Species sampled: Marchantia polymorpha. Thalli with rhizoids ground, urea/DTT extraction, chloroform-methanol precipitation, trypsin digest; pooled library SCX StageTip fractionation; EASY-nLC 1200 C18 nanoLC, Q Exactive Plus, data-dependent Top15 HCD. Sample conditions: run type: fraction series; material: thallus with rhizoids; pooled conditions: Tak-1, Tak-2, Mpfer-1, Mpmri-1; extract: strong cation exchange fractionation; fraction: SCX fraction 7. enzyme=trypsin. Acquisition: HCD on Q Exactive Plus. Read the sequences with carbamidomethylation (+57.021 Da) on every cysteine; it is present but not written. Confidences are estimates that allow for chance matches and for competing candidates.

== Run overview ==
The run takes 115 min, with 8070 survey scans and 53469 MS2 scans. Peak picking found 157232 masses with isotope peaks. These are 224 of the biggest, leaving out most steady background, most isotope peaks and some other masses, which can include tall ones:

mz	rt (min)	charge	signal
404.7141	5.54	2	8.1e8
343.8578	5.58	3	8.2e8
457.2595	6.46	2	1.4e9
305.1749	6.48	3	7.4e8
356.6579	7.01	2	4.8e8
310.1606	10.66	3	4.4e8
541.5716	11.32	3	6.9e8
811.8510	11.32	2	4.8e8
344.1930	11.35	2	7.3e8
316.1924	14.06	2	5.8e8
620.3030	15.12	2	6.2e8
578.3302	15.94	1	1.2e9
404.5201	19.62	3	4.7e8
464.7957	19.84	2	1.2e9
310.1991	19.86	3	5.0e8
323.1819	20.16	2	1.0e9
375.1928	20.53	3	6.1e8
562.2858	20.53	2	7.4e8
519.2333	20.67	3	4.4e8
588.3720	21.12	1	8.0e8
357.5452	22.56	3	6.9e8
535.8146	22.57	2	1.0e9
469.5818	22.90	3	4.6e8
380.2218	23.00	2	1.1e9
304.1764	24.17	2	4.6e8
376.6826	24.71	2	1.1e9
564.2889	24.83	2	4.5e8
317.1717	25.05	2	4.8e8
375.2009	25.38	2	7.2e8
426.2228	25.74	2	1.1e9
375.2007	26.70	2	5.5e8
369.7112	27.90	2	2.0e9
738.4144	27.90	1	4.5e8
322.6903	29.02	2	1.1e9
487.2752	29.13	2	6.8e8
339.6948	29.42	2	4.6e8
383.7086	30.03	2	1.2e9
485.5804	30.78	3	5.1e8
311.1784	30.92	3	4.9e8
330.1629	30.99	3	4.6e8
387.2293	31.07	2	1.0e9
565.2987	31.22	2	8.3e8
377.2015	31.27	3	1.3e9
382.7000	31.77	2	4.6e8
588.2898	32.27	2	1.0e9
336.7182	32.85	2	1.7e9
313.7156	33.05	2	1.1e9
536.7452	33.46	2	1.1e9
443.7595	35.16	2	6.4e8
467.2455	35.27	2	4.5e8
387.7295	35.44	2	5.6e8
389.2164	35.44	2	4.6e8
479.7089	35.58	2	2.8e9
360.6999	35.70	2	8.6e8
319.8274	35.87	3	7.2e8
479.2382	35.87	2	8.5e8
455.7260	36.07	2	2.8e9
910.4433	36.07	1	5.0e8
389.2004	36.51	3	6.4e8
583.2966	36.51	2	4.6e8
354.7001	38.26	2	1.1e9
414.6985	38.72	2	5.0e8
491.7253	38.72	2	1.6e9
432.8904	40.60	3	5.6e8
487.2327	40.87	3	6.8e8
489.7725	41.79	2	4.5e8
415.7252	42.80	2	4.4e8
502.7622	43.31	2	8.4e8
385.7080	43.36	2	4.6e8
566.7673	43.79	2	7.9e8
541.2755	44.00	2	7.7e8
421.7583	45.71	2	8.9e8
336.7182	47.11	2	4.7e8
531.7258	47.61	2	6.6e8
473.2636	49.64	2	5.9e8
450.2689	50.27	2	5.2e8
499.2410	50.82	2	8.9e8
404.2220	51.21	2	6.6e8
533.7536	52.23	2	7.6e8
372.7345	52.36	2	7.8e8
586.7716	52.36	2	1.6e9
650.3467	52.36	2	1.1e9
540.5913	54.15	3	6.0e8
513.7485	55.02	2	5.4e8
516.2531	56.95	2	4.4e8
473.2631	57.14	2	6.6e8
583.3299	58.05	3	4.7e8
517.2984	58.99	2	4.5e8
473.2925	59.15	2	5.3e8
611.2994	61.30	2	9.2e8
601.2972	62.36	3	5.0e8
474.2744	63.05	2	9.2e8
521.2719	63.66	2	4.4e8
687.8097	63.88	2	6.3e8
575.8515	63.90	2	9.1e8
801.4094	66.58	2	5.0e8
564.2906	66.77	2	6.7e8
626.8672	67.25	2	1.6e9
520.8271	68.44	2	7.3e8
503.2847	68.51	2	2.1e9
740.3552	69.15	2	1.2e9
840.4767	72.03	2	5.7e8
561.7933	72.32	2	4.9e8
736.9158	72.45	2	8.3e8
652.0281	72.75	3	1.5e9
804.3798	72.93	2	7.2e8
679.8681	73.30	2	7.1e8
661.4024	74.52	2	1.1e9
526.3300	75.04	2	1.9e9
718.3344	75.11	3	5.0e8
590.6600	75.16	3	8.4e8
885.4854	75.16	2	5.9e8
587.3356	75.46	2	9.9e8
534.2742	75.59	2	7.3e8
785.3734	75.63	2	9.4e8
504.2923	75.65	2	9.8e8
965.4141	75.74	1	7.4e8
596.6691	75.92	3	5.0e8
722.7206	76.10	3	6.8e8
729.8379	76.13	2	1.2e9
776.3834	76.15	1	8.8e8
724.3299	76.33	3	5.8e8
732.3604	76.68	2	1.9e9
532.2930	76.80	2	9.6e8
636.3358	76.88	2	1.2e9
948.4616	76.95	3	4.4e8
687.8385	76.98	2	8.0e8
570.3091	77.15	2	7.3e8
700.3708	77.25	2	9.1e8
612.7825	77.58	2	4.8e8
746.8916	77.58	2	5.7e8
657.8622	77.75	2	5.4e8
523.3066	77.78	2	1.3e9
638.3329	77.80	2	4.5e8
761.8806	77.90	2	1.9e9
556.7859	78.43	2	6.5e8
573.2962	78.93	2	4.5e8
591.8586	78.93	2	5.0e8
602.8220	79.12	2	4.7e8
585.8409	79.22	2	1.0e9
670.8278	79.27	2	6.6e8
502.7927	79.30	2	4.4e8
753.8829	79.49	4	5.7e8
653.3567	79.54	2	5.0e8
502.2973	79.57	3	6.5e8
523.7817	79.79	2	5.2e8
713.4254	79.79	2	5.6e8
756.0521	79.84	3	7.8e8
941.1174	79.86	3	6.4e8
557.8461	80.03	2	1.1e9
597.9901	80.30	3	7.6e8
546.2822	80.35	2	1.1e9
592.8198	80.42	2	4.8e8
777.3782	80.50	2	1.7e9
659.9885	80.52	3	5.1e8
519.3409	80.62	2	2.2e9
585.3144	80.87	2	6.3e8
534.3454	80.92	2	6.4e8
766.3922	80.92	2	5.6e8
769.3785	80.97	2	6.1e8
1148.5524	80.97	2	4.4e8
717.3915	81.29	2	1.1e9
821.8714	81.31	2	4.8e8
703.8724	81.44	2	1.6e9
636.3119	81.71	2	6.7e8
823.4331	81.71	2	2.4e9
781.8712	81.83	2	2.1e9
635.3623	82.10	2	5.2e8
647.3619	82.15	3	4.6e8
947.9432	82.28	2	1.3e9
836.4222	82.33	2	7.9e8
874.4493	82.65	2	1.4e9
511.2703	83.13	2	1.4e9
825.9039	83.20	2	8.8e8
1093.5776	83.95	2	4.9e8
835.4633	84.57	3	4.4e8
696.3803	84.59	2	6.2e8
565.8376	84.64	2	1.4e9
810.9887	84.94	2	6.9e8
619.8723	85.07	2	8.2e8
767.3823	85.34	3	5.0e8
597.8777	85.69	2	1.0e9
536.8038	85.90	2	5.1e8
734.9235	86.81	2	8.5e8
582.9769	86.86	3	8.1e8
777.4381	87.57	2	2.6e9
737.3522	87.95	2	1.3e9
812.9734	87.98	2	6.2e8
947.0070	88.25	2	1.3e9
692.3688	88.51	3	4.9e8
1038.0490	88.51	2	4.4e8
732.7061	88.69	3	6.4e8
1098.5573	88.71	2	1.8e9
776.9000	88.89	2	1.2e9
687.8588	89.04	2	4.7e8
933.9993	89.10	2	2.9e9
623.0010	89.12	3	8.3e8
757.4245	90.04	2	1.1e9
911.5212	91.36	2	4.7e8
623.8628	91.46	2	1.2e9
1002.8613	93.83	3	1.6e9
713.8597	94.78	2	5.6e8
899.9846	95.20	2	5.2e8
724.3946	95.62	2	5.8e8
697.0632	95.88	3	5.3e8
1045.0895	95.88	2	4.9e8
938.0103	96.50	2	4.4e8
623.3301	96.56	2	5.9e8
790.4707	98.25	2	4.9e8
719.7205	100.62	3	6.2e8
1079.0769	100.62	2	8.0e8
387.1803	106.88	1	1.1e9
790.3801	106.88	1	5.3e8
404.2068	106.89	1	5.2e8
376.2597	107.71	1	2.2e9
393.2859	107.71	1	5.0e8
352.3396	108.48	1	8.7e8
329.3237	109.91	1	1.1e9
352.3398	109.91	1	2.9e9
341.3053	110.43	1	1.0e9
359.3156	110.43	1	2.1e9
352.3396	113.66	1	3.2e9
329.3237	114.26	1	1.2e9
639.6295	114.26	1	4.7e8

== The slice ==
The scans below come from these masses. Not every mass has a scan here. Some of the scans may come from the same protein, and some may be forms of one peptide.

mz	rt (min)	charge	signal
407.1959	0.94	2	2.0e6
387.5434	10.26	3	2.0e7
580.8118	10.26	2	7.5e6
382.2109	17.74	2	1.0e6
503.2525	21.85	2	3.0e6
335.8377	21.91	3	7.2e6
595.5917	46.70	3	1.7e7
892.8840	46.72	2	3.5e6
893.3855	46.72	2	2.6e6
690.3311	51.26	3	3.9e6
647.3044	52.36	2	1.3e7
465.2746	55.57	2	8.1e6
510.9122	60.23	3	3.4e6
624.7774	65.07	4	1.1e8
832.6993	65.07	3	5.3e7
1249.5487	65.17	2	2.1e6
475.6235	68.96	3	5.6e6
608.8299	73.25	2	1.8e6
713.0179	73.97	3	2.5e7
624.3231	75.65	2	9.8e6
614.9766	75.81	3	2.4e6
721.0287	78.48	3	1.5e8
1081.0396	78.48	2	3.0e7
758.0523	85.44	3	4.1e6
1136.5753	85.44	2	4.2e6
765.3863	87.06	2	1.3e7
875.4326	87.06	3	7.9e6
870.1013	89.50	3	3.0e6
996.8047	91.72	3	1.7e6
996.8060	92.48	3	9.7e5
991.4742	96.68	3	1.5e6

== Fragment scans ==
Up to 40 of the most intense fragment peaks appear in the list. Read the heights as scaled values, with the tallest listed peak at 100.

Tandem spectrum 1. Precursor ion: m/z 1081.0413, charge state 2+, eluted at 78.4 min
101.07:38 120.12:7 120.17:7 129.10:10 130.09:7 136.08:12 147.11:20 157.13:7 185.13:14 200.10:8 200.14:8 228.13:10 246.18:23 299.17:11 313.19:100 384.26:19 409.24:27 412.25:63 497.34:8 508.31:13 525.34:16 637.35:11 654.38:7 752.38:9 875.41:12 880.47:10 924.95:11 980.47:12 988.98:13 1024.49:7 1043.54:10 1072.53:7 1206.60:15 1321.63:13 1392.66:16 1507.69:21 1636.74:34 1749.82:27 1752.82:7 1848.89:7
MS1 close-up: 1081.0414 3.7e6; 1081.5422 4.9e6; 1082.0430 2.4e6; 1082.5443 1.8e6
Identified fragments:
ion	m/z
y1	147.11
y2	246.18
y3	409.24
y4	508.31
y5	637.35
y6	752.38
y7	880.47
y8	1043.54
y9	1206.60
y10	1321.63
y11	1392.66
y12	1507.69
y13	1636.74
y14	1749.82
y14++	875.41
y15	1848.89
y15++	924.95
y16++	988.98
y17++	1024.49
b2	185.13
b3	313.19
b4	412.25
b5	525.34
b6	654.38
b15	1752.82
y1-H2O	129.10
y1-NH3	130.09
y16-NH3++	980.47
a2	157.13
a4	384.26
a5	497.34
precursor-NH3++	1072.53
internal AQ	200.10
internal QV-CO	200.14
internal QV	228.13
internal AQV	299.17
Q immonium	101.07
Y immonium	136.08
Sequence: LAQVIEDADYYKDEVYVK
P(correct): 99%
Not ruled out: n/a
Protein: Clathrin light chain (AXG93_3661s1410, A0A176VMV7)

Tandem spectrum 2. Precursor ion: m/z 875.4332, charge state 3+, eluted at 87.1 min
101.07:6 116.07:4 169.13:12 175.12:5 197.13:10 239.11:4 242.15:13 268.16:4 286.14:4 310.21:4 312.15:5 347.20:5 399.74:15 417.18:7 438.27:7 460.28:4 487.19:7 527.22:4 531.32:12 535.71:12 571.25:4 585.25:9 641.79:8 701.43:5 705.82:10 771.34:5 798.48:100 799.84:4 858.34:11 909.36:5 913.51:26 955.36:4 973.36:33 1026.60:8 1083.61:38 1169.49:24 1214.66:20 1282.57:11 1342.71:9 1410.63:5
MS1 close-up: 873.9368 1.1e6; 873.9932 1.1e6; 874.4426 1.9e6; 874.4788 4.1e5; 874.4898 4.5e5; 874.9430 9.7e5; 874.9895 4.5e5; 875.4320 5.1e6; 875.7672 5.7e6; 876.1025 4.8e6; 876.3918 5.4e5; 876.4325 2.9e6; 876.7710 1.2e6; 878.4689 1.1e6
Identified fragments:
ion	m/z
y1	175.12
y3	347.20
y4	460.28
y5	531.32
y7	701.43
y8	798.48
y8++	399.74
y9	913.51
y10	1026.60
y11	1083.61
y12	1214.66
y13	1342.71
b2	239.11
b8	858.34
b9	973.36
b9++	487.19
b10++	535.71
b11	1169.49
b11++	585.25
b12	1282.57
b12++	641.79
b13	1410.63
b13++	705.82
b14++	771.34
b15++	799.84
b9-CH4SO	909.36
b9-H2O	955.36
internal PV-CO	169.13
internal PV	197.13
internal LQ	242.15
internal PGI	268.16
internal GLD	286.14
internal PVL	310.21
internal VDP	312.15
internal MGLD	417.18
internal PVLQ	438.27
Q immonium	101.07
Sequence: THSGDM(+15.99)NVDPVLQMGLDPGIALATR
P(correct): 99%
Not ruled out: n/a
Protein: transaldolase (AXG93_1913s1360, A0A176WJJ3)

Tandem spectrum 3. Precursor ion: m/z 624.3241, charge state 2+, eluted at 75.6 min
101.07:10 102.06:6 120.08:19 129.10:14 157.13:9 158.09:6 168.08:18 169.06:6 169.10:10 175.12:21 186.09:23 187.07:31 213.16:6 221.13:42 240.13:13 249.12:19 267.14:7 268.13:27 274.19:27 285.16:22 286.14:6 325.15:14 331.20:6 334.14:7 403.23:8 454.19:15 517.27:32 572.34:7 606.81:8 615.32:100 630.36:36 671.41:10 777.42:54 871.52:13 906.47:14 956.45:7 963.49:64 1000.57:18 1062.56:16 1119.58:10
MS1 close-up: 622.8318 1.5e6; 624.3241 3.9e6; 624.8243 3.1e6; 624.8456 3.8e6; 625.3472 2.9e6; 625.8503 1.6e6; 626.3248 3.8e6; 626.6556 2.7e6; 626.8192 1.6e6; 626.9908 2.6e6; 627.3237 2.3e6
Identified fragments:
ion	m/z
y1	175.12
y2	274.19
y3	403.23
y4	517.27
y5	630.36
y6	777.42
y7	906.47
y8	963.49
y9	1062.56
y10	1119.58
b2	186.09
b3	285.16
b2-H2O	168.08
b2-NH3	169.06
b3-H2O	267.14
b3-NH3	268.13
b4-NH3	325.15
b5-NH3	454.19
b9-H2O	956.45
a1	101.07
a2	158.09
precursor-H2O++	615.32
internal GE	187.07
internal VGE	286.14
internal GEF	334.14
E immonium	102.06
F immonium	120.08
Sequence: QGVGEFLNEVR
P(correct): 99%
Not ruled out: n/a
Protein: Protein kinase domain-containing protein (AXG93_2865s1050, A0A176W6P8)
Probably mixed in: TFESLVLQSPK, charge 2, m/z 624.84; its peaks: b2 249.12, y3 331.20, y5 572.34, y6 671.41, y8 871.52, y9 1000.57

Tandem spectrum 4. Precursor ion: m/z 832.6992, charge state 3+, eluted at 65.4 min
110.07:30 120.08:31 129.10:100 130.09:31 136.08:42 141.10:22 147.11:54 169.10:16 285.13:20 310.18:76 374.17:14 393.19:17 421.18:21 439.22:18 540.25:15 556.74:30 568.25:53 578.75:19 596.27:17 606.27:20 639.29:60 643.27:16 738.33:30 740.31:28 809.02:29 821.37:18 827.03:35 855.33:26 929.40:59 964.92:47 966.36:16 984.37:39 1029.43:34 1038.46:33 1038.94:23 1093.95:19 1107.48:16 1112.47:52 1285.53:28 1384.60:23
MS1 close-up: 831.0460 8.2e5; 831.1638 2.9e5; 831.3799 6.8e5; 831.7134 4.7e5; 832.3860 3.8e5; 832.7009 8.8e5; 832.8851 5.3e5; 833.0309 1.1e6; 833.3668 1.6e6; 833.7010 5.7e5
Identified fragments:
ion	m/z
y1	147.11
y2	310.18
y3	439.22
y6	740.31
y7	855.33
y8	984.37
y9	1112.47
y9++	556.74
y10++	606.27
y16++	929.40
y17++	964.92
y18++	1038.46
y19+++	738.33
b2	169.10
b4	421.18
b5	568.25
b6	639.29
b11++	578.75
b12	1285.53
b12++	643.27
b13	1384.60
b15++	821.37
b19++	1029.43
b20++	1093.95
y1-H2O	129.10
y1-NH3	130.09
y8-H2O	966.36
a2	141.10
a4	393.19
a5	540.25
precursor-NH3+++	827.03
internal HF	285.13
H immonium	110.07
F immonium	120.08
Y immonium	136.08
Sequence: APDHFAPTFGDEVKEDGEDEYK
P(correct): 99%
Not ruled out: n/a
Protein: Clathrin light chain (AXG93_3661s1410, A0A176VMV7)

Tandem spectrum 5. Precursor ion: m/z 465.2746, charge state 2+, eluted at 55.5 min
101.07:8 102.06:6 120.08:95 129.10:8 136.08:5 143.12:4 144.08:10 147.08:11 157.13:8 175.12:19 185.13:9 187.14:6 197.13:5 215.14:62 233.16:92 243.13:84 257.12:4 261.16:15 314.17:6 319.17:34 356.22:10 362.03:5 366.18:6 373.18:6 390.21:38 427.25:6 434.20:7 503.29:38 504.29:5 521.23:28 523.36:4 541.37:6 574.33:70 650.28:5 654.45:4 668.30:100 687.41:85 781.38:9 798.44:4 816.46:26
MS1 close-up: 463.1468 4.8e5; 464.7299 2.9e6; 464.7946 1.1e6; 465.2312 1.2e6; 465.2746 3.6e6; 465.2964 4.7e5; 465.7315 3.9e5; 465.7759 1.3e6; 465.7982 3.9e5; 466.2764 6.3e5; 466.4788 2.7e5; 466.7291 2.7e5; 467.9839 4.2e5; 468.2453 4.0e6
Identified fragments:
ion	m/z
y1	175.12
y4	390.21
y5	503.29
y6	574.33
y7	687.41
y8	816.46
b2	243.13
b3	356.22
b4	427.25
y4-NH3	373.18
y8-H2O	798.44
a2	215.14
internal IA-CO	157.13
internal IA	185.13
internal EIA	314.17
E immonium	102.06
Sequence: IEIAIGSAR
P(correct): 99%
Not ruled out: n/a
Protein: Protein kinase domain-containing protein (AXG93_2865s1050, A0A176W6P8)

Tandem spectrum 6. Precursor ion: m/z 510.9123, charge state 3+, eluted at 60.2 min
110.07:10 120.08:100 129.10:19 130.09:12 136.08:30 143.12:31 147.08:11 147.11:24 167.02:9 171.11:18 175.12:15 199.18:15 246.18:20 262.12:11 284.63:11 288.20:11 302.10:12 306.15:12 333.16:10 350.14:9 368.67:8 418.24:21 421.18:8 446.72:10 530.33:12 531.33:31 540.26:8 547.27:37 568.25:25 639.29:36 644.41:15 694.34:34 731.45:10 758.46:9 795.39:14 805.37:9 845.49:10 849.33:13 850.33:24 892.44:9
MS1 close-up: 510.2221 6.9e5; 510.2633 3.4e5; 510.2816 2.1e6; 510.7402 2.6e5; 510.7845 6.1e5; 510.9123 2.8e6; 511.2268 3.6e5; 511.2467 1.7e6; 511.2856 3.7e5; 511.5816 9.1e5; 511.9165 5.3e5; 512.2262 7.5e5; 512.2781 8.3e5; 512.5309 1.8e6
Against scan 4, this peptide measures about 965.36 Da lighter. Recurring here: scan 4's b4, b5, b6 and y1. Shifted by that mass, divided by the ion's charge: scan 4's y16++ to 446.72 (y8++ here).
Identified fragments:
ion	m/z
y1	147.11
y2	246.18
y5	547.27
y6	694.34
y7	795.39
y8	892.44
y8++	446.72
b4	421.18
b5	568.25
b5++	284.63
b6	639.29
b7++	368.67
y1-H2O	129.10
y1-NH3	130.09
a5	540.26
internal GDE	302.10
internal PDH	350.14
H immonium	110.07
F immonium	120.08
Sequence: APDHFAPTFGDEVK
P(correct): 99%
Not ruled out: n/a
Protein: Clathrin light chain (AXG93_3661s1410, A0A176VMV7)

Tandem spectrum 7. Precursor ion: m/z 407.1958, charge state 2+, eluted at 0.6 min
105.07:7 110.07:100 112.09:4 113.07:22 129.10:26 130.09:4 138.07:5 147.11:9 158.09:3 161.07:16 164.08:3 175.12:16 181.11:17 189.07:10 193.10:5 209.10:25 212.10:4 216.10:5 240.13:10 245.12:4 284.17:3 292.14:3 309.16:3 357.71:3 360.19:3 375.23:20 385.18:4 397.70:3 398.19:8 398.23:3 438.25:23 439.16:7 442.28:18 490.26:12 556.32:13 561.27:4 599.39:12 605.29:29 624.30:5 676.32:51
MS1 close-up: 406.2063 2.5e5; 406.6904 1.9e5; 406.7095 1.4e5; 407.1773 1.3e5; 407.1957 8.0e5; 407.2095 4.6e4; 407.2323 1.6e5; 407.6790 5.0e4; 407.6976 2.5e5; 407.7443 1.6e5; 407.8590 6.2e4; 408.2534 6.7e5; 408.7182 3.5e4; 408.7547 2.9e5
Identified fragments:
ion	m/z
y1	175.12
y3	375.23
y4	490.26
y5	605.29
y6	676.32
b2	209.10
b4	439.16
y1-NH3	158.09
y2-NH3	245.12
a2	181.11
precursor-H2O++	398.19
H immonium	110.07
R-NH3 immonium	112.09
Sequence: HADDLSR
P(correct): 99%
Not ruled out: n/a
Protein: Protein kinase domain-containing protein (AXG93_2865s1050, A0A176W6P8)

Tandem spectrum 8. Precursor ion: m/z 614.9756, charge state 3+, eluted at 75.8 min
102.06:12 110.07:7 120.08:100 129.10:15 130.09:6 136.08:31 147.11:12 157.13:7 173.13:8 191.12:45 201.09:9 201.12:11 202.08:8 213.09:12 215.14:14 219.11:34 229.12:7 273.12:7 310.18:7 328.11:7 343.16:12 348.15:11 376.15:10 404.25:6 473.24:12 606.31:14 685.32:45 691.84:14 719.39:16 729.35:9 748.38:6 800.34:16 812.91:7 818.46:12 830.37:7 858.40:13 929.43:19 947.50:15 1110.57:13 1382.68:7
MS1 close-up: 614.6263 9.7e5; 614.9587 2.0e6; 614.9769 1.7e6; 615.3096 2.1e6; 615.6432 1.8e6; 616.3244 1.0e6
Identified fragments:
ion	m/z
y1	147.11
y3	404.25
y5	606.31
y6	719.39
y7	818.46
y8	947.50
y9	1110.57
y12	1382.68
y12++	691.84
y13++	748.38
y14++	812.91
b2	219.11
b3	348.15
y1-H2O	129.10
y1-NH3	130.09
a2	191.12
internal AE	201.09
internal SN	202.08
internal EV	229.12
internal SNA	273.12
E immonium	102.06
F immonium	120.08
Y immonium	136.08
Sequence: FAEISNAYEVLSDKEK
P(correct): 99%
Not ruled out: n/a
Protein: DnaJ protein ERDJ3B (AXG93_2294s1190, A0A176WG55)
Probably mixed in: VTYHDIEAIDPDYYK, charge 3, m/z 614.62; its peaks: b2 201.12, y2 310.18, y3 473.24, y5 685.32, b6 729.35, y6 800.34, b7 858.40, b8 929.43

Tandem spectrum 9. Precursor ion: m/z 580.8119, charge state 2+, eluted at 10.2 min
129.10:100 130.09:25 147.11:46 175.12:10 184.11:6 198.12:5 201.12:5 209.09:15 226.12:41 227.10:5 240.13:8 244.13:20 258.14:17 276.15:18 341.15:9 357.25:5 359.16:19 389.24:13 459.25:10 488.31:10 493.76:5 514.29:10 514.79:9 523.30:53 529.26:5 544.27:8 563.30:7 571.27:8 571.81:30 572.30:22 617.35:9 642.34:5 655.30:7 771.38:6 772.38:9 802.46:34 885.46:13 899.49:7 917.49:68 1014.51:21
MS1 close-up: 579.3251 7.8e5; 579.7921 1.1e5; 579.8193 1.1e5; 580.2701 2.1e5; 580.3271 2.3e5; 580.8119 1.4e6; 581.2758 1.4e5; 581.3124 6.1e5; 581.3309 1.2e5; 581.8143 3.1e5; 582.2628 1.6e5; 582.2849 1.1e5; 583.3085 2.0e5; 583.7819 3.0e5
Identified fragments:
ion	m/z
y1	147.11
y2	276.15
y3	389.24
y4	488.31
y5	617.35
y7	802.46
y8	917.49
y8++	459.25
y9++	523.30
b2	244.13
b3	359.16
b5	544.27
b7	772.38
b8	885.46
b9	1014.51
y1-H2O	129.10
y1-NH3	130.09
y2-H2O	258.14
y8-H2O	899.49
y9-H2O++	514.29
y9-NH3++	514.79
b2-H2O	226.12
b2-NH3	227.10
b3-H2O	341.15
b6-H2O	655.30
precursor-H2O++	571.81
precursor-NH3++	572.30
Sequence: DKDGKEVLEK
P(correct): 99%
Not ruled out: n/a
Protein: Clathrin light chain (AXG93_3661s1410, A0A176VMV7)

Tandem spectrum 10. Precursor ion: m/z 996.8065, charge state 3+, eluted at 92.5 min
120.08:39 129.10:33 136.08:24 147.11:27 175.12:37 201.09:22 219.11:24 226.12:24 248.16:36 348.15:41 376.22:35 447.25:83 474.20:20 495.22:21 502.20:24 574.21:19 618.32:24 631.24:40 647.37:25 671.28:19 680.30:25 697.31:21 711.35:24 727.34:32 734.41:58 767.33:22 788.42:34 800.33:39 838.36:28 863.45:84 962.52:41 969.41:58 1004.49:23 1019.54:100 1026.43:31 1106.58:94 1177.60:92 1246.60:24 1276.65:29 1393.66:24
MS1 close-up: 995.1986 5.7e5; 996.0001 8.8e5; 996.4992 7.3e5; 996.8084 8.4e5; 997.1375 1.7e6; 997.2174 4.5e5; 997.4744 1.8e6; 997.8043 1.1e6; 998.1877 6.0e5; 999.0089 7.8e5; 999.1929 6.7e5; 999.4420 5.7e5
Identified fragments:
ion	m/z
y1	147.11
y2	248.16
y3	376.22
y4	447.25
y6	647.37
y7	734.41
y8	863.45
y9	962.52
y10	1019.54
y11	1106.58
y12	1177.60
y13	1276.65
b2	219.11
b3	348.15
b4	495.22
b6	680.30
b7	767.33
b8	838.36
b9	969.41
b10	1026.43
y1-H2O	129.10
internal AE	201.09
internal PM(+15.99)AEE	574.21
F immonium	120.08
Sequence: FAEFGQSAMGPM(+15.99)AEELVASGVESSIAQTK
P(correct): 98%
Not ruled out: n/a
Protein: transaldolase (AXG93_1913s1360, A0A176WJJ3)

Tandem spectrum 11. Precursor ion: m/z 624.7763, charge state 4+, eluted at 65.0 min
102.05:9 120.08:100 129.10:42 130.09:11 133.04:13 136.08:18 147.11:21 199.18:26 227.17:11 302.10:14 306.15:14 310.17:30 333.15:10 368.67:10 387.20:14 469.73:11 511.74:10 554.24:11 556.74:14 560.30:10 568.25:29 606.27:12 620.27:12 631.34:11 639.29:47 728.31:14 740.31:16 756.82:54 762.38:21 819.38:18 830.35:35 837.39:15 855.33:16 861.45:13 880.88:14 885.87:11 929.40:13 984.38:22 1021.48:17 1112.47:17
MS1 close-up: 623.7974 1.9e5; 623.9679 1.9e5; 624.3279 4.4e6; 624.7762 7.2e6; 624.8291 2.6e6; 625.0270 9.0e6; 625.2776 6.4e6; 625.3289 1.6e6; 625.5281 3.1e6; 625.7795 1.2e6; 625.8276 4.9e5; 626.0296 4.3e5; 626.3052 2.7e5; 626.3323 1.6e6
Same neutral mass as scan 4, at another charge and at about the same time. The peaks in common include that scan's y2, y6, y7, y8, y9, y9++, y10++ and y16++.
Identified fragments:
ion	m/z
y1	147.11
y2	310.17
y4	554.24
y6	740.31
y7	855.33
y8	984.38
y9	1112.47
y9++	556.74
y10++	606.27
y12++	728.31
y13++	756.82
y14++	830.35
y15++	880.88
y16++	929.40
b5	568.25
b6	639.29
b7++	368.67
b8	837.39
y1-H2O	129.10
y1-NH3	130.09
b8-H2O	819.38
precursor-H2O++++	620.27
internal GDE	302.10
E immonium	102.05
F immonium	120.08
Y immonium	136.08
Sequence: APDHFAPTFGDEVKEDGEDEYK
P(correct): 99%
Not ruled out: n/a
Protein: Clathrin light chain (AXG93_3661s1410, A0A176VMV7)

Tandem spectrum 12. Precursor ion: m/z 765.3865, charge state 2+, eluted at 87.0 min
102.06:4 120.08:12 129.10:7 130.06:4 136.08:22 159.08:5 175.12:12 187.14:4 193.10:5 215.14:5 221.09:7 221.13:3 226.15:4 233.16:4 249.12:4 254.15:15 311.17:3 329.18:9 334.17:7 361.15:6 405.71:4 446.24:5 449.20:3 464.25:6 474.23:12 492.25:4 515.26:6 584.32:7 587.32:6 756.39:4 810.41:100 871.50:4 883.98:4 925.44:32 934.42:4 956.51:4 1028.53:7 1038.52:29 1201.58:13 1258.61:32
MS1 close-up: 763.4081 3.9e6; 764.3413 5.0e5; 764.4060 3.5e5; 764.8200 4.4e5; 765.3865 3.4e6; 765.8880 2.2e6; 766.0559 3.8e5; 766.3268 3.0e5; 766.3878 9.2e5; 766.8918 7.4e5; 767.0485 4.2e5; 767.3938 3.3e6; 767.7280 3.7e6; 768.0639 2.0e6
Identified fragments:
ion	m/z
y1	175.12
y4	584.32
y6	810.41
y6++	405.71
y7	925.44
y8	1038.52
y9	1201.58
y10	1258.61
b2	159.08
b4	329.18
b5	492.25
b3-H2O	254.15
b4-H2O	311.17
b5-H2O	474.23
b6-H2O	587.32
a5	464.25
internal TI-CO	187.14
internal GY-CO	193.10
internal TI	215.14
internal GY	221.09
internal IGY	334.17
internal GYLD	449.20
E immonium	102.06
F immonium	120.08
Y immonium	136.08
Sequence: GTIGYLDPEYFVR
P(correct): 99%
Not ruled out: n/a
Protein: Protein kinase domain-containing protein (AXG93_2865s1050, A0A176W6P8)

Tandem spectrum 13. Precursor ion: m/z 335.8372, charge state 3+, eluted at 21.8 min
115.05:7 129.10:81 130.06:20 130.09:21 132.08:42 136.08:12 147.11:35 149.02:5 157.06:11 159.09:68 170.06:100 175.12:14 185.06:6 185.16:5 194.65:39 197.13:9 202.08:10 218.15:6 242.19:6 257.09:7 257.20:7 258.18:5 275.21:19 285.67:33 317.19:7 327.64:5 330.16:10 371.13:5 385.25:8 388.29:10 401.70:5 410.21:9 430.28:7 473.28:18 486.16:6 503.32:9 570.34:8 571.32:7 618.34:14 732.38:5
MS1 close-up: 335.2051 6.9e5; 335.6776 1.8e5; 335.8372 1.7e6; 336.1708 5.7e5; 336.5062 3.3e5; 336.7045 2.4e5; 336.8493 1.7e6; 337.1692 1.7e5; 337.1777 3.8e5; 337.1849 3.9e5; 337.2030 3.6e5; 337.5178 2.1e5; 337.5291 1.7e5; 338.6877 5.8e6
Identified fragments:
ion	m/z
y1	147.11
y2	275.21
y3	388.29
y3++	194.65
y4	503.32
y5	618.34
y6	732.38
y7++	410.21
y1-H2O	129.10
y1-NH3	130.09
y2-H2O	257.20
y2-NH3	258.18
y7-NH3++	401.70
b3-NH3	371.13
b4-NH3	486.16
precursor-NH3+++	330.16
W immonium	159.09
Sequence: WSNDDLKK
P(correct): 99%
Not ruled out: n/a
Protein: C3H1-type domain-containing protein (AXG93_1278s1110, A0A176WS34)

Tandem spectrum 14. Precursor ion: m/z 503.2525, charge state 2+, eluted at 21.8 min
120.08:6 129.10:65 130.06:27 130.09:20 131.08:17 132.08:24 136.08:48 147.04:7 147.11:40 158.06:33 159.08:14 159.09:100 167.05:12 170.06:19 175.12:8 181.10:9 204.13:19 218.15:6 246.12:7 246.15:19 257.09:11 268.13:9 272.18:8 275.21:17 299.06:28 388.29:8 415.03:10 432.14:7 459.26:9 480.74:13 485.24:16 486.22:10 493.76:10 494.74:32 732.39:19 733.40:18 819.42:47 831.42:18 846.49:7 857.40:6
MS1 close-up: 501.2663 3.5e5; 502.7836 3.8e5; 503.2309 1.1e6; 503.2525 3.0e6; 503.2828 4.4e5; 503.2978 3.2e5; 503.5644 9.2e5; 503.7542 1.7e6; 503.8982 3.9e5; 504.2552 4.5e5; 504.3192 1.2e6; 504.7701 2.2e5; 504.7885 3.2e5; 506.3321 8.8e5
Same neutral mass as scan 13, in a different charge state and at about the same time. The peaks in common include scan 13's y1, y2, y3 and y6.
Identified fragments:
ion	m/z
y1	147.11
y2	275.21
y3	388.29
y6	732.39
y7	819.42
y1-H2O	129.10
y1-NH3	130.09
a2	246.12
precursor-NH3++	494.74
internal SNDD	432.14
W immonium	159.09
Sequence: WSNDDLKK
P(correct): 99%
Not ruled out: n/a
Protein: C3H1-type domain-containing protein (AXG93_1278s1110, A0A176WS34)

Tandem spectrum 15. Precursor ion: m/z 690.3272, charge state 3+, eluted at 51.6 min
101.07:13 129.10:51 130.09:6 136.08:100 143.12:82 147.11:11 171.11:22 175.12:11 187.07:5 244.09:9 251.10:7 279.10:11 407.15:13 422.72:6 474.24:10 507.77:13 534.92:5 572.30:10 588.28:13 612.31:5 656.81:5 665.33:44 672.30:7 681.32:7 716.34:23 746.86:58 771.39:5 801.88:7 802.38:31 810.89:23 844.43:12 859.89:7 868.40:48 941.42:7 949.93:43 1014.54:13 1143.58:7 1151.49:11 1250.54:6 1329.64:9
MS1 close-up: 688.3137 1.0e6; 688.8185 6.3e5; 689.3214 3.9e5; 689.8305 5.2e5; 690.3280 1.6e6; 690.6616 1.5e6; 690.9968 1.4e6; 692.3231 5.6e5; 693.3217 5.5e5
Identified fragments:
ion	m/z
y1	175.12
y5	474.24
y6	588.28
y7	716.34
y8	844.43
y8++	422.72
y10	1014.54
y10++	507.77
y11	1143.58
y11++	572.30
y13	1329.64
y13++	665.33
y14++	746.86
y15++	810.89
y16++	868.40
y17++	949.93
b2	171.11
y13-NH3++	656.81
y15-H2O++	801.88
y15-NH3++	802.38
y16-NH3++	859.89
y17-NH3++	941.42
a2	143.12
internal GE	187.07
internal DQ	244.09
internal YD-CO	251.10
internal YD	279.10
internal YDQ	407.15
Q immonium	101.07
Y immonium	136.08
Sequence: GIYDQYGEEGLKQNGGGQR
P(correct): 99%
Not ruled out: n/a
Protein: DnaJ protein ERDJ3B (AXG93_2294s1190, A0A176WG55)

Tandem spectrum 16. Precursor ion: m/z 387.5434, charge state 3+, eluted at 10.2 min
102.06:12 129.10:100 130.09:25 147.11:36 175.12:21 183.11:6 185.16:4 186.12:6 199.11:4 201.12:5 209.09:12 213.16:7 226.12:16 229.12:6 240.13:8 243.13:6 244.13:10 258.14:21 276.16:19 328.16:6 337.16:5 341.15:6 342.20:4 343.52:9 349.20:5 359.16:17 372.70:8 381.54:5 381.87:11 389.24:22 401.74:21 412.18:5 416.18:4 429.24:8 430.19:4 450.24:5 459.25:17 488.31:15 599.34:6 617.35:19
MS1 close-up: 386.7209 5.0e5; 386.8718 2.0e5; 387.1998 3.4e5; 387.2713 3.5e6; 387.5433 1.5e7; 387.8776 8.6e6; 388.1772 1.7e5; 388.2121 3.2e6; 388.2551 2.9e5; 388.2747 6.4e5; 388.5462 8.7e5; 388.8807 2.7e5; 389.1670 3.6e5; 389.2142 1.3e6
The same neutral mass as scan 9, in a different charge state and at about the same time. The peaks in common include scan 9's b2, b3, y1, y2, y3, y4, y5 and y8++.
Identified fragments:
ion	m/z
y1	147.11
y2	276.16
y3	389.24
y4	488.31
y5	617.35
y7++	401.74
y8++	459.25
y9+++	349.20
b2	244.13
b3	359.16
b4	416.18
b6++	337.16
y1-H2O	129.10
y1-NH3	130.09
y2-H2O	258.14
y5-H2O	599.34
y8-H2O++	450.24
b2-H2O	226.12
b3-H2O	341.15
b6-H2O++	328.16
precursor-H2O+++	381.54
precursor-NH3+++	381.87
internal VL-CO	185.16
internal GK	186.12
internal EV-CO	201.12
internal VL	213.16
internal EV	229.12
internal LE	243.13
internal EVL	342.20
internal KDGK	429.24
internal DGKE	430.19
E immonium	102.06
Sequence: DKDGKEVLEK
P(correct): 99%
Not ruled out: n/a
Protein: Clathrin light chain (AXG93_3661s1410, A0A176VMV7)

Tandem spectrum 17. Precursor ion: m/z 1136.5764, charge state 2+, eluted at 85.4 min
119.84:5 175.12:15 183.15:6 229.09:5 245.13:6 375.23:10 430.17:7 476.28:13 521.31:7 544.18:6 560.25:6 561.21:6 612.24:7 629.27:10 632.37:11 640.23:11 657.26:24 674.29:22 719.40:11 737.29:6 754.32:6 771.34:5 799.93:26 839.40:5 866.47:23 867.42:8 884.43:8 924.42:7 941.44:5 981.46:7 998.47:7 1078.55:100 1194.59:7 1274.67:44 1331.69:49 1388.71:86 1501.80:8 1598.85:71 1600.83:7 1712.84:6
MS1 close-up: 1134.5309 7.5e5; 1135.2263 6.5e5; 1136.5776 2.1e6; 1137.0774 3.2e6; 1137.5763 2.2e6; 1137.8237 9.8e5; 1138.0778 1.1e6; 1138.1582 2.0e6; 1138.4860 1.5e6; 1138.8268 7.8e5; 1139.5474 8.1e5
Identified fragments:
ion	m/z
y1	175.12
y3	375.23
y4	476.28
y6	632.37
y7	719.40
y8	866.47
y10	1078.55
y12	1274.67
y13	1331.69
y14	1388.71
y15	1501.80
y16	1598.85
y16++	799.93
b2	245.13
b5	560.25
b6	674.29
b7	771.34
b8	884.43
b9	941.44
b10	998.47
b12	1194.59
b6-NH3	657.26
b7-NH3	754.32
b9-NH3	924.42
internal NN	229.09
internal SNNN	430.17
internal PIGGPV	521.31
Sequence: IMSNNNPIGGPVPDFSGVTSIR
P(correct): 99%
Not ruled out: n/a
Protein: Protein kinase domain-containing protein (AXG93_2865s1050, A0A176W6P8)

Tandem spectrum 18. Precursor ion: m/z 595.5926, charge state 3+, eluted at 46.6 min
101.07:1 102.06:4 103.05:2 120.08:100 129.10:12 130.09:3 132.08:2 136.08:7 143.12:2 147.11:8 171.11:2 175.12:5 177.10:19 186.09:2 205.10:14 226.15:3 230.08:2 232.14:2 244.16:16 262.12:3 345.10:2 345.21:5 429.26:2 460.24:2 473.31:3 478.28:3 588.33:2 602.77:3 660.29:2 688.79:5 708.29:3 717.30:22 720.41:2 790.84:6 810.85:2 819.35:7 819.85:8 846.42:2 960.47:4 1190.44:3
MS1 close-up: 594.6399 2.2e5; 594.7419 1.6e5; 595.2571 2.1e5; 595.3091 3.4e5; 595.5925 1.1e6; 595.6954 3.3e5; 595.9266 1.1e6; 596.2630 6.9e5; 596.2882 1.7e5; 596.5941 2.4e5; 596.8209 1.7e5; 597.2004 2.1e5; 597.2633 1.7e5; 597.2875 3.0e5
Identified fragments:
ion	m/z
y1	147.11
y2	244.16
y3	345.21
y4	473.31
y5	588.33
y7	846.42
y8	960.47
y10++	602.77
y11++	660.29
y12++	688.79
y13++	717.30
y14++	790.84
y15++	819.35
b2	205.10
y1-H2O	129.10
y1-NH3	130.09
y2-H2O	226.15
y13-H2O++	708.29
a2	177.10
internal GGD	230.08
internal GFG	262.12
internal GGDD	345.10
E immonium	102.06
F immonium	120.08
y15++ 13C	819.85
Sequence: FGFGGDDENEEDKTPK
P(correct): 99%
Not ruled out: n/a
Protein: DnaJ protein ERDJ3B (AXG93_2294s1190, A0A176WG55)

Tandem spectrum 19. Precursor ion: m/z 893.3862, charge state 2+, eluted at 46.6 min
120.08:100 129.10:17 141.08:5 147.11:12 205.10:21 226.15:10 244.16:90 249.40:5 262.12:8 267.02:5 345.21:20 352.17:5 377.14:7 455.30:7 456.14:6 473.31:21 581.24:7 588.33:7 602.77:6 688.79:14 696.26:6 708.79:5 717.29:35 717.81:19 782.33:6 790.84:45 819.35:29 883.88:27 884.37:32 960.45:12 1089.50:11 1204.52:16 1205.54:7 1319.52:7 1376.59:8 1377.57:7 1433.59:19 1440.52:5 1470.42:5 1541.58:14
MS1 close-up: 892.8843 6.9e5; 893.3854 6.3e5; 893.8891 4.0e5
Identified fragments:
ion	m/z
y1	147.11
y2	244.16
y3	345.21
y4	473.31
y5	588.33
y8	960.45
y9	1089.50
y10	1204.52
y10++	602.77
y12	1376.59
y12++	688.79
y13	1433.59
y13++	717.29
y14++	790.84
y15++	819.35
b2	205.10
b3	352.17
b6	581.24
b7	696.26
b14	1541.58
y1-H2O	129.10
y2-H2O	226.15
y4-H2O	455.30
y13-NH3++	708.79
y14-NH3++	782.33
precursor-H2O++	883.88
precursor-NH3++	884.37
internal GFG	262.12
internal FGGD	377.14
F immonium	120.08
Sequence: FGFGGDDENEEDKTPK as its M+1 isotope
P(correct): 99%
Not ruled out: n/a
Protein: DnaJ protein ERDJ3B (AXG93_2294s1190, A0A176WG55)

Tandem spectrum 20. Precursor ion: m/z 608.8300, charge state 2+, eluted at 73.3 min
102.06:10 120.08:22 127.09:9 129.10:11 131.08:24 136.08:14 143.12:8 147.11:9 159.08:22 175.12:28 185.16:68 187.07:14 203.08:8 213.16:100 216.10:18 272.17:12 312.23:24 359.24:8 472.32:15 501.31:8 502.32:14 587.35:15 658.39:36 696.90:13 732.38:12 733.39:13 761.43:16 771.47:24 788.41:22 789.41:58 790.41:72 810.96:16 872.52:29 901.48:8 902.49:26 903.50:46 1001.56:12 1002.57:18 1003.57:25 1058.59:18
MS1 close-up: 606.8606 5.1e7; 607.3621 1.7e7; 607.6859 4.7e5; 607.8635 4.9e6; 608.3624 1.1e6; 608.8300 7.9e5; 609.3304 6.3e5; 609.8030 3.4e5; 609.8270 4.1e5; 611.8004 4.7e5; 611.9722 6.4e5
Identified fragments:
ion	m/z
y1	175.12
y3	359.24
y4	472.32
y5	587.35
y6	658.39
y7	771.47
y8	872.52
y9	1001.56
y10	1058.59
b2	159.08
b3	216.10
a2	131.08
E immonium	102.06
Sequence: SAGETLADIAIR
P(correct): 99%
Not ruled out: n/a
Protein: Transcription initiation factor TFIID subunit 8 (AXG93_1298s1120, A0A176W0C3)

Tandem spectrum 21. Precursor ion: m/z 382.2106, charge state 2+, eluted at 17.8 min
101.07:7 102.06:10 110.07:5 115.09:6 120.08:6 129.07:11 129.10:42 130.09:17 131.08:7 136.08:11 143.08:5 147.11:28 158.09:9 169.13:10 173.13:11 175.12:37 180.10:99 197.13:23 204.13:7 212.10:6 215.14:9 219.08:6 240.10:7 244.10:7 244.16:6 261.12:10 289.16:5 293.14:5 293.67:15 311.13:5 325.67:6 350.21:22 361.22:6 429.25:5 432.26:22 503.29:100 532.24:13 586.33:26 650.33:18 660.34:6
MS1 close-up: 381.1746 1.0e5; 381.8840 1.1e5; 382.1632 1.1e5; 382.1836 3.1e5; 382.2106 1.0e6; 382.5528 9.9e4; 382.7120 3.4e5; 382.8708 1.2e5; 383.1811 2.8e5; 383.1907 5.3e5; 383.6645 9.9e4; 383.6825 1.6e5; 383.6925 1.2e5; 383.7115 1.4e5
Identified fragments:
ion	m/z
y1	175.12
y3	361.22
y4	432.26
y5	503.29
y6	650.33
y6++	325.67
b2	261.12
y1-NH3	158.09
y6-CH4SO	586.33
y6-CH4SO++	293.67
b2-CH4SO	197.13
precursor-CH4SO++	350.21
Sequence: LM(+15.99)AASVR
P(correct): 99%
Not ruled out: n/a
Protein: transaldolase (AXG93_1913s1360, A0A176WJJ3)

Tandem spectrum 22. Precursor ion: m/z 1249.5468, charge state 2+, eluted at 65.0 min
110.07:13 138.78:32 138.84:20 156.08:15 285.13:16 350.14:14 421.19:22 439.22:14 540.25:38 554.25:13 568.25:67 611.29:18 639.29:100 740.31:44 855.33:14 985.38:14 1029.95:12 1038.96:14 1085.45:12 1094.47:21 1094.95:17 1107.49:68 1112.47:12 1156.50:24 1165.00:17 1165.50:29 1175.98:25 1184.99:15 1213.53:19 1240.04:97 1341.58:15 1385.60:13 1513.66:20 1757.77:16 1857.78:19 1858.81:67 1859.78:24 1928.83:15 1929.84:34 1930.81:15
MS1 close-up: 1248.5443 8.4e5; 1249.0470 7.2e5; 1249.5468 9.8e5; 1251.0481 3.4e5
Identified fragments:
ion	m/z
y3	439.22
y4	554.25
y6	740.31
y7	855.33
y9	1112.47
y16	1857.78
y17	1928.83
b4	421.19
b5	568.25
b6	639.29
b11	1156.50
y9-H2O	1094.47
y18-NH3++	1029.95
b20-NH3++	1085.45
a5	540.25
a6	611.29
precursor-NH3++	1240.04
internal HF	285.13
internal PDH	350.14
H immonium	110.07
y17 13C	1929.84
Sequence: APDHFAPTFGDEVKEDGEDEYK as its M+2 isotope
P(correct): 90%
Not ruled out: n/a
Protein: Clathrin light chain (AXG93_3661s1410, A0A176VMV7)

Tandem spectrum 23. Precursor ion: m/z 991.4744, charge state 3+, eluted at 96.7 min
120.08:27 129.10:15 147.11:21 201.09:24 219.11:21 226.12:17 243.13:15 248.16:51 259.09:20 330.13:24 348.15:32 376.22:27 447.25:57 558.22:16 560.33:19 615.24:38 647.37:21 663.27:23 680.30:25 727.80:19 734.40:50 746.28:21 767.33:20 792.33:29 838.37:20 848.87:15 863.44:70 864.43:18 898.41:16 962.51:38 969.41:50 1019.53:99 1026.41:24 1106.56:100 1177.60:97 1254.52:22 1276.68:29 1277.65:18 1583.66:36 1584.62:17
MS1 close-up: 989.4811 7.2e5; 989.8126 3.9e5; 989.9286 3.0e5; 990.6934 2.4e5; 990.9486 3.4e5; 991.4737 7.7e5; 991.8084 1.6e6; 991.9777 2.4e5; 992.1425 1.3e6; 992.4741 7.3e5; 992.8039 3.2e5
Compared with scan 10, the neutral mass is about 16.00 Da lighter. Shared peaks include scan 10's y6, y7, y8, y9, y10, y11, y12 and y13.
Identified fragments:
ion	m/z
y1	147.11
y2	248.16
y3	376.22
y4	447.25
y5	560.33
y6	647.37
y7	734.40
y8	863.44
y9	962.51
y10	1019.53
y11	1106.56
y12	1177.60
y13	1276.68
b2	219.11
b3	348.15
b6	680.30
b7	767.33
b8	838.37
b9	969.41
b12	1254.52
y1-H2O	129.10
b6-NH3	663.27
internal AE	201.09
internal EL	243.13
internal EE	259.09
internal AEE	330.13
internal PMAEE	558.22
F immonium	120.08
Sequence: FAEFGQSAMGPMAEELVASGVESSIAQTK
P(correct): 99%
Not ruled out: n/a
Protein: transaldolase (AXG93_1913s1360, A0A176WJJ3)

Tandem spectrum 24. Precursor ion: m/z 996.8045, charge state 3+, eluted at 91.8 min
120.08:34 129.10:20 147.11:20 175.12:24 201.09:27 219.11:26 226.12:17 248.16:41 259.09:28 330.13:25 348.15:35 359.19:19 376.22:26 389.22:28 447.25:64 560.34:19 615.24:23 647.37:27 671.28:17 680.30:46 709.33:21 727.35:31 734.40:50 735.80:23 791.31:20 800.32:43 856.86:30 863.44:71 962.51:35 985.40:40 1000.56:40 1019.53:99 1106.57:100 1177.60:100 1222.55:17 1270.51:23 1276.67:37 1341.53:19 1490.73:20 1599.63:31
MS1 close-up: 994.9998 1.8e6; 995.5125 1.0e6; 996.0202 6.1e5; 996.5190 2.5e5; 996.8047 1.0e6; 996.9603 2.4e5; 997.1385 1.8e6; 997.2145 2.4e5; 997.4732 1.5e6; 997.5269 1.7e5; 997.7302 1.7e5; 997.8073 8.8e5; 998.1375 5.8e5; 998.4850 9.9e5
Same precursor as scan 10. A modification may sit on another residue here, which would move the fragments between the two sites. The peaks in common include scan 10's y6, y7, y8, y9, y10, y11, y12 and y13.
Identified fragments:
ion	m/z
y1	147.11
y2	248.16
y3	376.22
y4	447.25
y5	560.34
y6	647.37
y7	734.40
y8	863.44
y9	962.51
y10	1019.53
y11	1106.57
y12	1177.60
y13	1276.67
b2	219.11
b3	348.15
b6	680.30
b9	985.40
b12	1270.51
b15	1599.63
y1-H2O	129.10
y3-NH3	359.19
internal AE	201.09
internal EE	259.09
internal AEE	330.13
F immonium	120.08
Sequence: FAEFGQSAM(+15.99)GPMAEELVASGVESSIAQTK
P(correct): 90%
Not ruled out: FAEFGQSAMGPM(+15.99)AEELVASGVESSIAQTK [5%]
Protein: transaldolase (AXG93_1913s1360, A0A176WJJ3)

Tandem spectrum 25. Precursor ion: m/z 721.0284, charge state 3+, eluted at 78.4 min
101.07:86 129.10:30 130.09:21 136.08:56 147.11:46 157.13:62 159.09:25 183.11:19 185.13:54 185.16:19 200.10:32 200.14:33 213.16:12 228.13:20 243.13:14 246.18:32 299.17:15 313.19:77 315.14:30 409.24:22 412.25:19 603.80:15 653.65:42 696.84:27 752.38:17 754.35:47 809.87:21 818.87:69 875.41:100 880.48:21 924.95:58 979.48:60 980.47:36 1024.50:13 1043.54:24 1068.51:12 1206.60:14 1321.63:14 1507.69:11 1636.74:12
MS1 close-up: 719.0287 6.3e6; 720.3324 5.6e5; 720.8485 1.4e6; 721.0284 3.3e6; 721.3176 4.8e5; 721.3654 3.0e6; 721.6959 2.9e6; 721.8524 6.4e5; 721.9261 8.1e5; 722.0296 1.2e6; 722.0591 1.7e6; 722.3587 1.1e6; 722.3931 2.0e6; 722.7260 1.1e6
The same neutral mass as scan 1, in a different charge state and at about the same time. Recurring here: scan 1's y8, y9, y10, y12, y13, y14++, y15++ and y17++.
Identified fragments:
ion	m/z
y1	147.11
y2	246.18
y3	409.24
y6	752.38
y7	880.48
y8	1043.54
y9	1206.60
y9++	603.80
y10	1321.63
y11++	696.84
y12	1507.69
y12++	754.35
y13	1636.74
y13++	818.87
y14++	875.41
y15++	924.95
y17++	1024.50
b2	185.13
b3	313.19
b4	412.25
y1-H2O	129.10
y1-NH3	130.09
y13-H2O++	809.87
y16-NH3++	980.47
a2	157.13
internal VI-CO	185.16
internal AQ	200.10
internal QV-CO	200.14
internal VI	213.16
internal QV	228.13
internal IE	243.13
internal AQV	299.17
Q immonium	101.07
Y immonium	136.08
Sequence: LAQVIEDADYYKDEVYVK
P(correct): 99%
Not ruled out: n/a
Protein: Clathrin light chain (AXG93_3661s1410, A0A176VMV7)

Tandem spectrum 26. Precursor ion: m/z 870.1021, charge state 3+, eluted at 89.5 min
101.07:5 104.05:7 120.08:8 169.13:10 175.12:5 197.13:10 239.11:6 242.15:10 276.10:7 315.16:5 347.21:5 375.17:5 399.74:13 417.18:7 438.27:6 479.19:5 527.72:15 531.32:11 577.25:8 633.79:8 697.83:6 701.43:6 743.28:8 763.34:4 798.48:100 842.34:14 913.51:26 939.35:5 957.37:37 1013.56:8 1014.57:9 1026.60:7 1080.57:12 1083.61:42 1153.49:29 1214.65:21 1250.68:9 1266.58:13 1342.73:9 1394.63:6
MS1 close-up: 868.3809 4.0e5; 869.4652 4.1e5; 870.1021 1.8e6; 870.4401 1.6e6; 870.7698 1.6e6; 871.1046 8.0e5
Relative to scan 2, this peptide measures about 15.99 Da lighter. Shared peaks include scan 2's y7, y8, y8++, y9, y10, y11, y12 and y13. Shifted by that mass, divided by the ion's charge: that scan's b8 to 842.34, b9 to 957.37, b9++ to 479.19, b10++ to 527.72, b11 to 1153.49.
Identified fragments:
ion	m/z
y1	175.12
y3	347.21
y5	531.32
y7	701.43
y8	798.48
y8++	399.74
y9	913.51
y10	1026.60
y11	1083.61
y12	1214.65
y13	1342.73
b2	239.11
b7	743.28
b8	842.34
b9	957.37
b9++	479.19
b10++	527.72
b11	1153.49
b11++	577.25
b12	1266.58
b12++	633.79
b13	1394.63
b13++	697.83
b14++	763.34
b9-H2O	939.35
internal PV-CO	169.13
internal PV	197.13
internal LQ	242.15
internal MGLD	417.18
internal PVLQ	438.27
Q immonium	101.07
M immonium	104.05
Sequence: THSGDMNVDPVLQMGLDPGIALATR
P(correct): 99%
Not ruled out: n/a
Protein: transaldolase (AXG93_1913s1360, A0A176WJJ3)

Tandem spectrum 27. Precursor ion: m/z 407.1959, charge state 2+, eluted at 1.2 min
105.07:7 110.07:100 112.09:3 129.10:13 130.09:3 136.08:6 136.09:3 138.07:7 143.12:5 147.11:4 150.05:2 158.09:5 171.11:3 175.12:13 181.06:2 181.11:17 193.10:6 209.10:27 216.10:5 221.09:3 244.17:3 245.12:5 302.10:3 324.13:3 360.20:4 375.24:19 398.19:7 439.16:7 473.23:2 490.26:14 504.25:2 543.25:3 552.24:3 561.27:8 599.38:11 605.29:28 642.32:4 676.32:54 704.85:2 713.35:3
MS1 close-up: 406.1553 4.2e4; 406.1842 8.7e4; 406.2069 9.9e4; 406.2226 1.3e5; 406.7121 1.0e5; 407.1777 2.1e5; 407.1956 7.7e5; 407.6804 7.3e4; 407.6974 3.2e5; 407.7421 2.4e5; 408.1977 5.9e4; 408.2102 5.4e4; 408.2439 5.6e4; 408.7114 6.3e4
The same precursor as scan 7. Shared peaks include that scan's b2, b4, y1, y3, y4, y5 and y6.
Identified fragments:
ion	m/z
y1	175.12
y3	375.24
y4	490.26
y5	605.29
y6	676.32
b2	209.10
b3	324.13
b4	439.16
b5	552.24
y1-NH3	158.09
y2-NH3	245.12
a2	181.11
precursor-H2O++	398.19
internal ADD	302.10
H immonium	110.07
R-NH3 immonium	112.09
Sequence: HADDLSR
P(correct): 99%
Not ruled out: n/a
Protein: Protein kinase domain-containing protein (AXG93_2865s1050, A0A176W6P8)

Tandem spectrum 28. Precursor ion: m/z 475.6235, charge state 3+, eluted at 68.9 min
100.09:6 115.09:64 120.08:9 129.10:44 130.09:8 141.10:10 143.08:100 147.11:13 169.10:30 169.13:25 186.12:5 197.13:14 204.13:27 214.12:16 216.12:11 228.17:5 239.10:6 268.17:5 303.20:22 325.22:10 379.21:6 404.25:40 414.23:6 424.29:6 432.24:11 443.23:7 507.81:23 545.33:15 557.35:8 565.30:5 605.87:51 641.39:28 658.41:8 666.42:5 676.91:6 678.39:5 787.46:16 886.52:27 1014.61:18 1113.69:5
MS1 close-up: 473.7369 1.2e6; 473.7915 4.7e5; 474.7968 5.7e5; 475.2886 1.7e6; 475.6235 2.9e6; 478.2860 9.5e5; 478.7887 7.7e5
Identified fragments: none
Sequence: unknown

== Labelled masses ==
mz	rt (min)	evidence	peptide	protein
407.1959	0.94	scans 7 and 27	HADDLSR	Protein kinase domain-containing protein (A0A176W6P8)
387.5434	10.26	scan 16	DKDGKEVLEK	Clathrin light chain (A0A176VMV7)
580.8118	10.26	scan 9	DKDGKEVLEK	Clathrin light chain (A0A176VMV7)
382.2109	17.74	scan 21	LM(+15.99)AASVR	transaldolase (A0A176WJJ3)
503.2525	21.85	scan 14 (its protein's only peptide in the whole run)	WSNDDLKK	C3H1-type domain-containing protein (A0A176WS34) (rests on one peptide)
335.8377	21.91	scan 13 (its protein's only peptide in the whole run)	WSNDDLKK	C3H1-type domain-containing protein (A0A176WS34) (rests on one peptide)
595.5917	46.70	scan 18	FGFGGDDENEEDKTPK	DnaJ protein ERDJ3B (A0A176WG55)
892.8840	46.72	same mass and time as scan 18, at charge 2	FGFGGDDENEEDKTPK	DnaJ protein ERDJ3B (A0A176WG55)
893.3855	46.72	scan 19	FGFGGDDENEEDKTPK as its M+1 isotope	DnaJ protein ERDJ3B (A0A176WG55)
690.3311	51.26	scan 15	GIYDQYGEEGLKQNGGGQR	DnaJ protein ERDJ3B (A0A176WG55)
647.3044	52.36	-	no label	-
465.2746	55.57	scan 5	IEIAIGSAR	Protein kinase domain-containing protein (A0A176W6P8)
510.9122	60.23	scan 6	APDHFAPTFGDEVK	Clathrin light chain (A0A176VMV7)
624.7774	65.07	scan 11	APDHFAPTFGDEVKEDGEDEYK	Clathrin light chain (A0A176VMV7)
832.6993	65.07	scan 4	APDHFAPTFGDEVKEDGEDEYK	Clathrin light chain (A0A176VMV7)
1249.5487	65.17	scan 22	APDHFAPTFGDEVKEDGEDEYK as its M+2 isotope	Clathrin light chain (A0A176VMV7)
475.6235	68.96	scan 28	no label	-
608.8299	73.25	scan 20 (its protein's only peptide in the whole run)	SAGETLADIAIR	Transcription initiation factor TFIID subunit 8 (A0A176W0C3) (rests on one peptide)
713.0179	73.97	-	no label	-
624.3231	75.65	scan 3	QGVGEFLNEVR	Protein kinase domain-containing protein (A0A176W6P8)
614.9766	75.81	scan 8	FAEISNAYEVLSDKEK	DnaJ protein ERDJ3B (A0A176WG55)
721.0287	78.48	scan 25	LAQVIEDADYYKDEVYVK	Clathrin light chain (A0A176VMV7)
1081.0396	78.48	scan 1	LAQVIEDADYYKDEVYVK	Clathrin light chain (A0A176VMV7)
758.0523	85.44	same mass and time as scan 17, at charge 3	IMSNNNPIGGPVPDFSGVTSIR	Protein kinase domain-containing protein (A0A176W6P8)
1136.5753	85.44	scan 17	IMSNNNPIGGPVPDFSGVTSIR	Protein kinase domain-containing protein (A0A176W6P8)
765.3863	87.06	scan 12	GTIGYLDPEYFVR	Protein kinase domain-containing protein (A0A176W6P8)
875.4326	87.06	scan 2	THSGDM(+15.99)NVDPVLQMGLDPGIALATR	transaldolase (A0A176WJJ3)
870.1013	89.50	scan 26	THSGDMNVDPVLQMGLDPGIALATR	transaldolase (A0A176WJJ3)
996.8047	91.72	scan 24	FAEFGQSAM(+15.99)GPMAEELVASGVESSIAQTK (site uncertain)	transaldolase (A0A176WJJ3)
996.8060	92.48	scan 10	FAEFGQSAMGPM(+15.99)AEELVASGVESSIAQTK	transaldolase (A0A176WJJ3)
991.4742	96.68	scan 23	FAEFGQSAMGPMAEELVASGVESSIAQTK	transaldolase (A0A176WJJ3)

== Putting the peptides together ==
- Scans 1, 4, 6, 9, 11, 16, 22 and 25: 4 peptides of Clathrin light chain (AXG93_3661s1410, A0A176VMV7). These scans cover residues 47-68, 186-203 and 324-333 of its 388 residues.
- Scans 2, 10, 21, 23, 24 and 26: 3 peptides of transaldolase (AXG93_1913s1360, A0A176WJJ3). These scans cover residues 451-475, 489-495 and 559-587 of its 602 residues.
- Scans 3, 5, 7, 12, 17 and 27: 5 peptides of Protein kinase domain-containing protein (AXG93_2865s1050, A0A176W6P8). These scans cover residues 160-181, 549-555, 611-621, 690-698 and 762-774 of its 940 residues.
- Scans 8, 15, 18 and 19: 3 peptides of DnaJ protein ERDJ3B (AXG93_2294s1190, A0A176WG55). These scans cover residues 116-131, 133-151 and 171-186 of its 400 residues.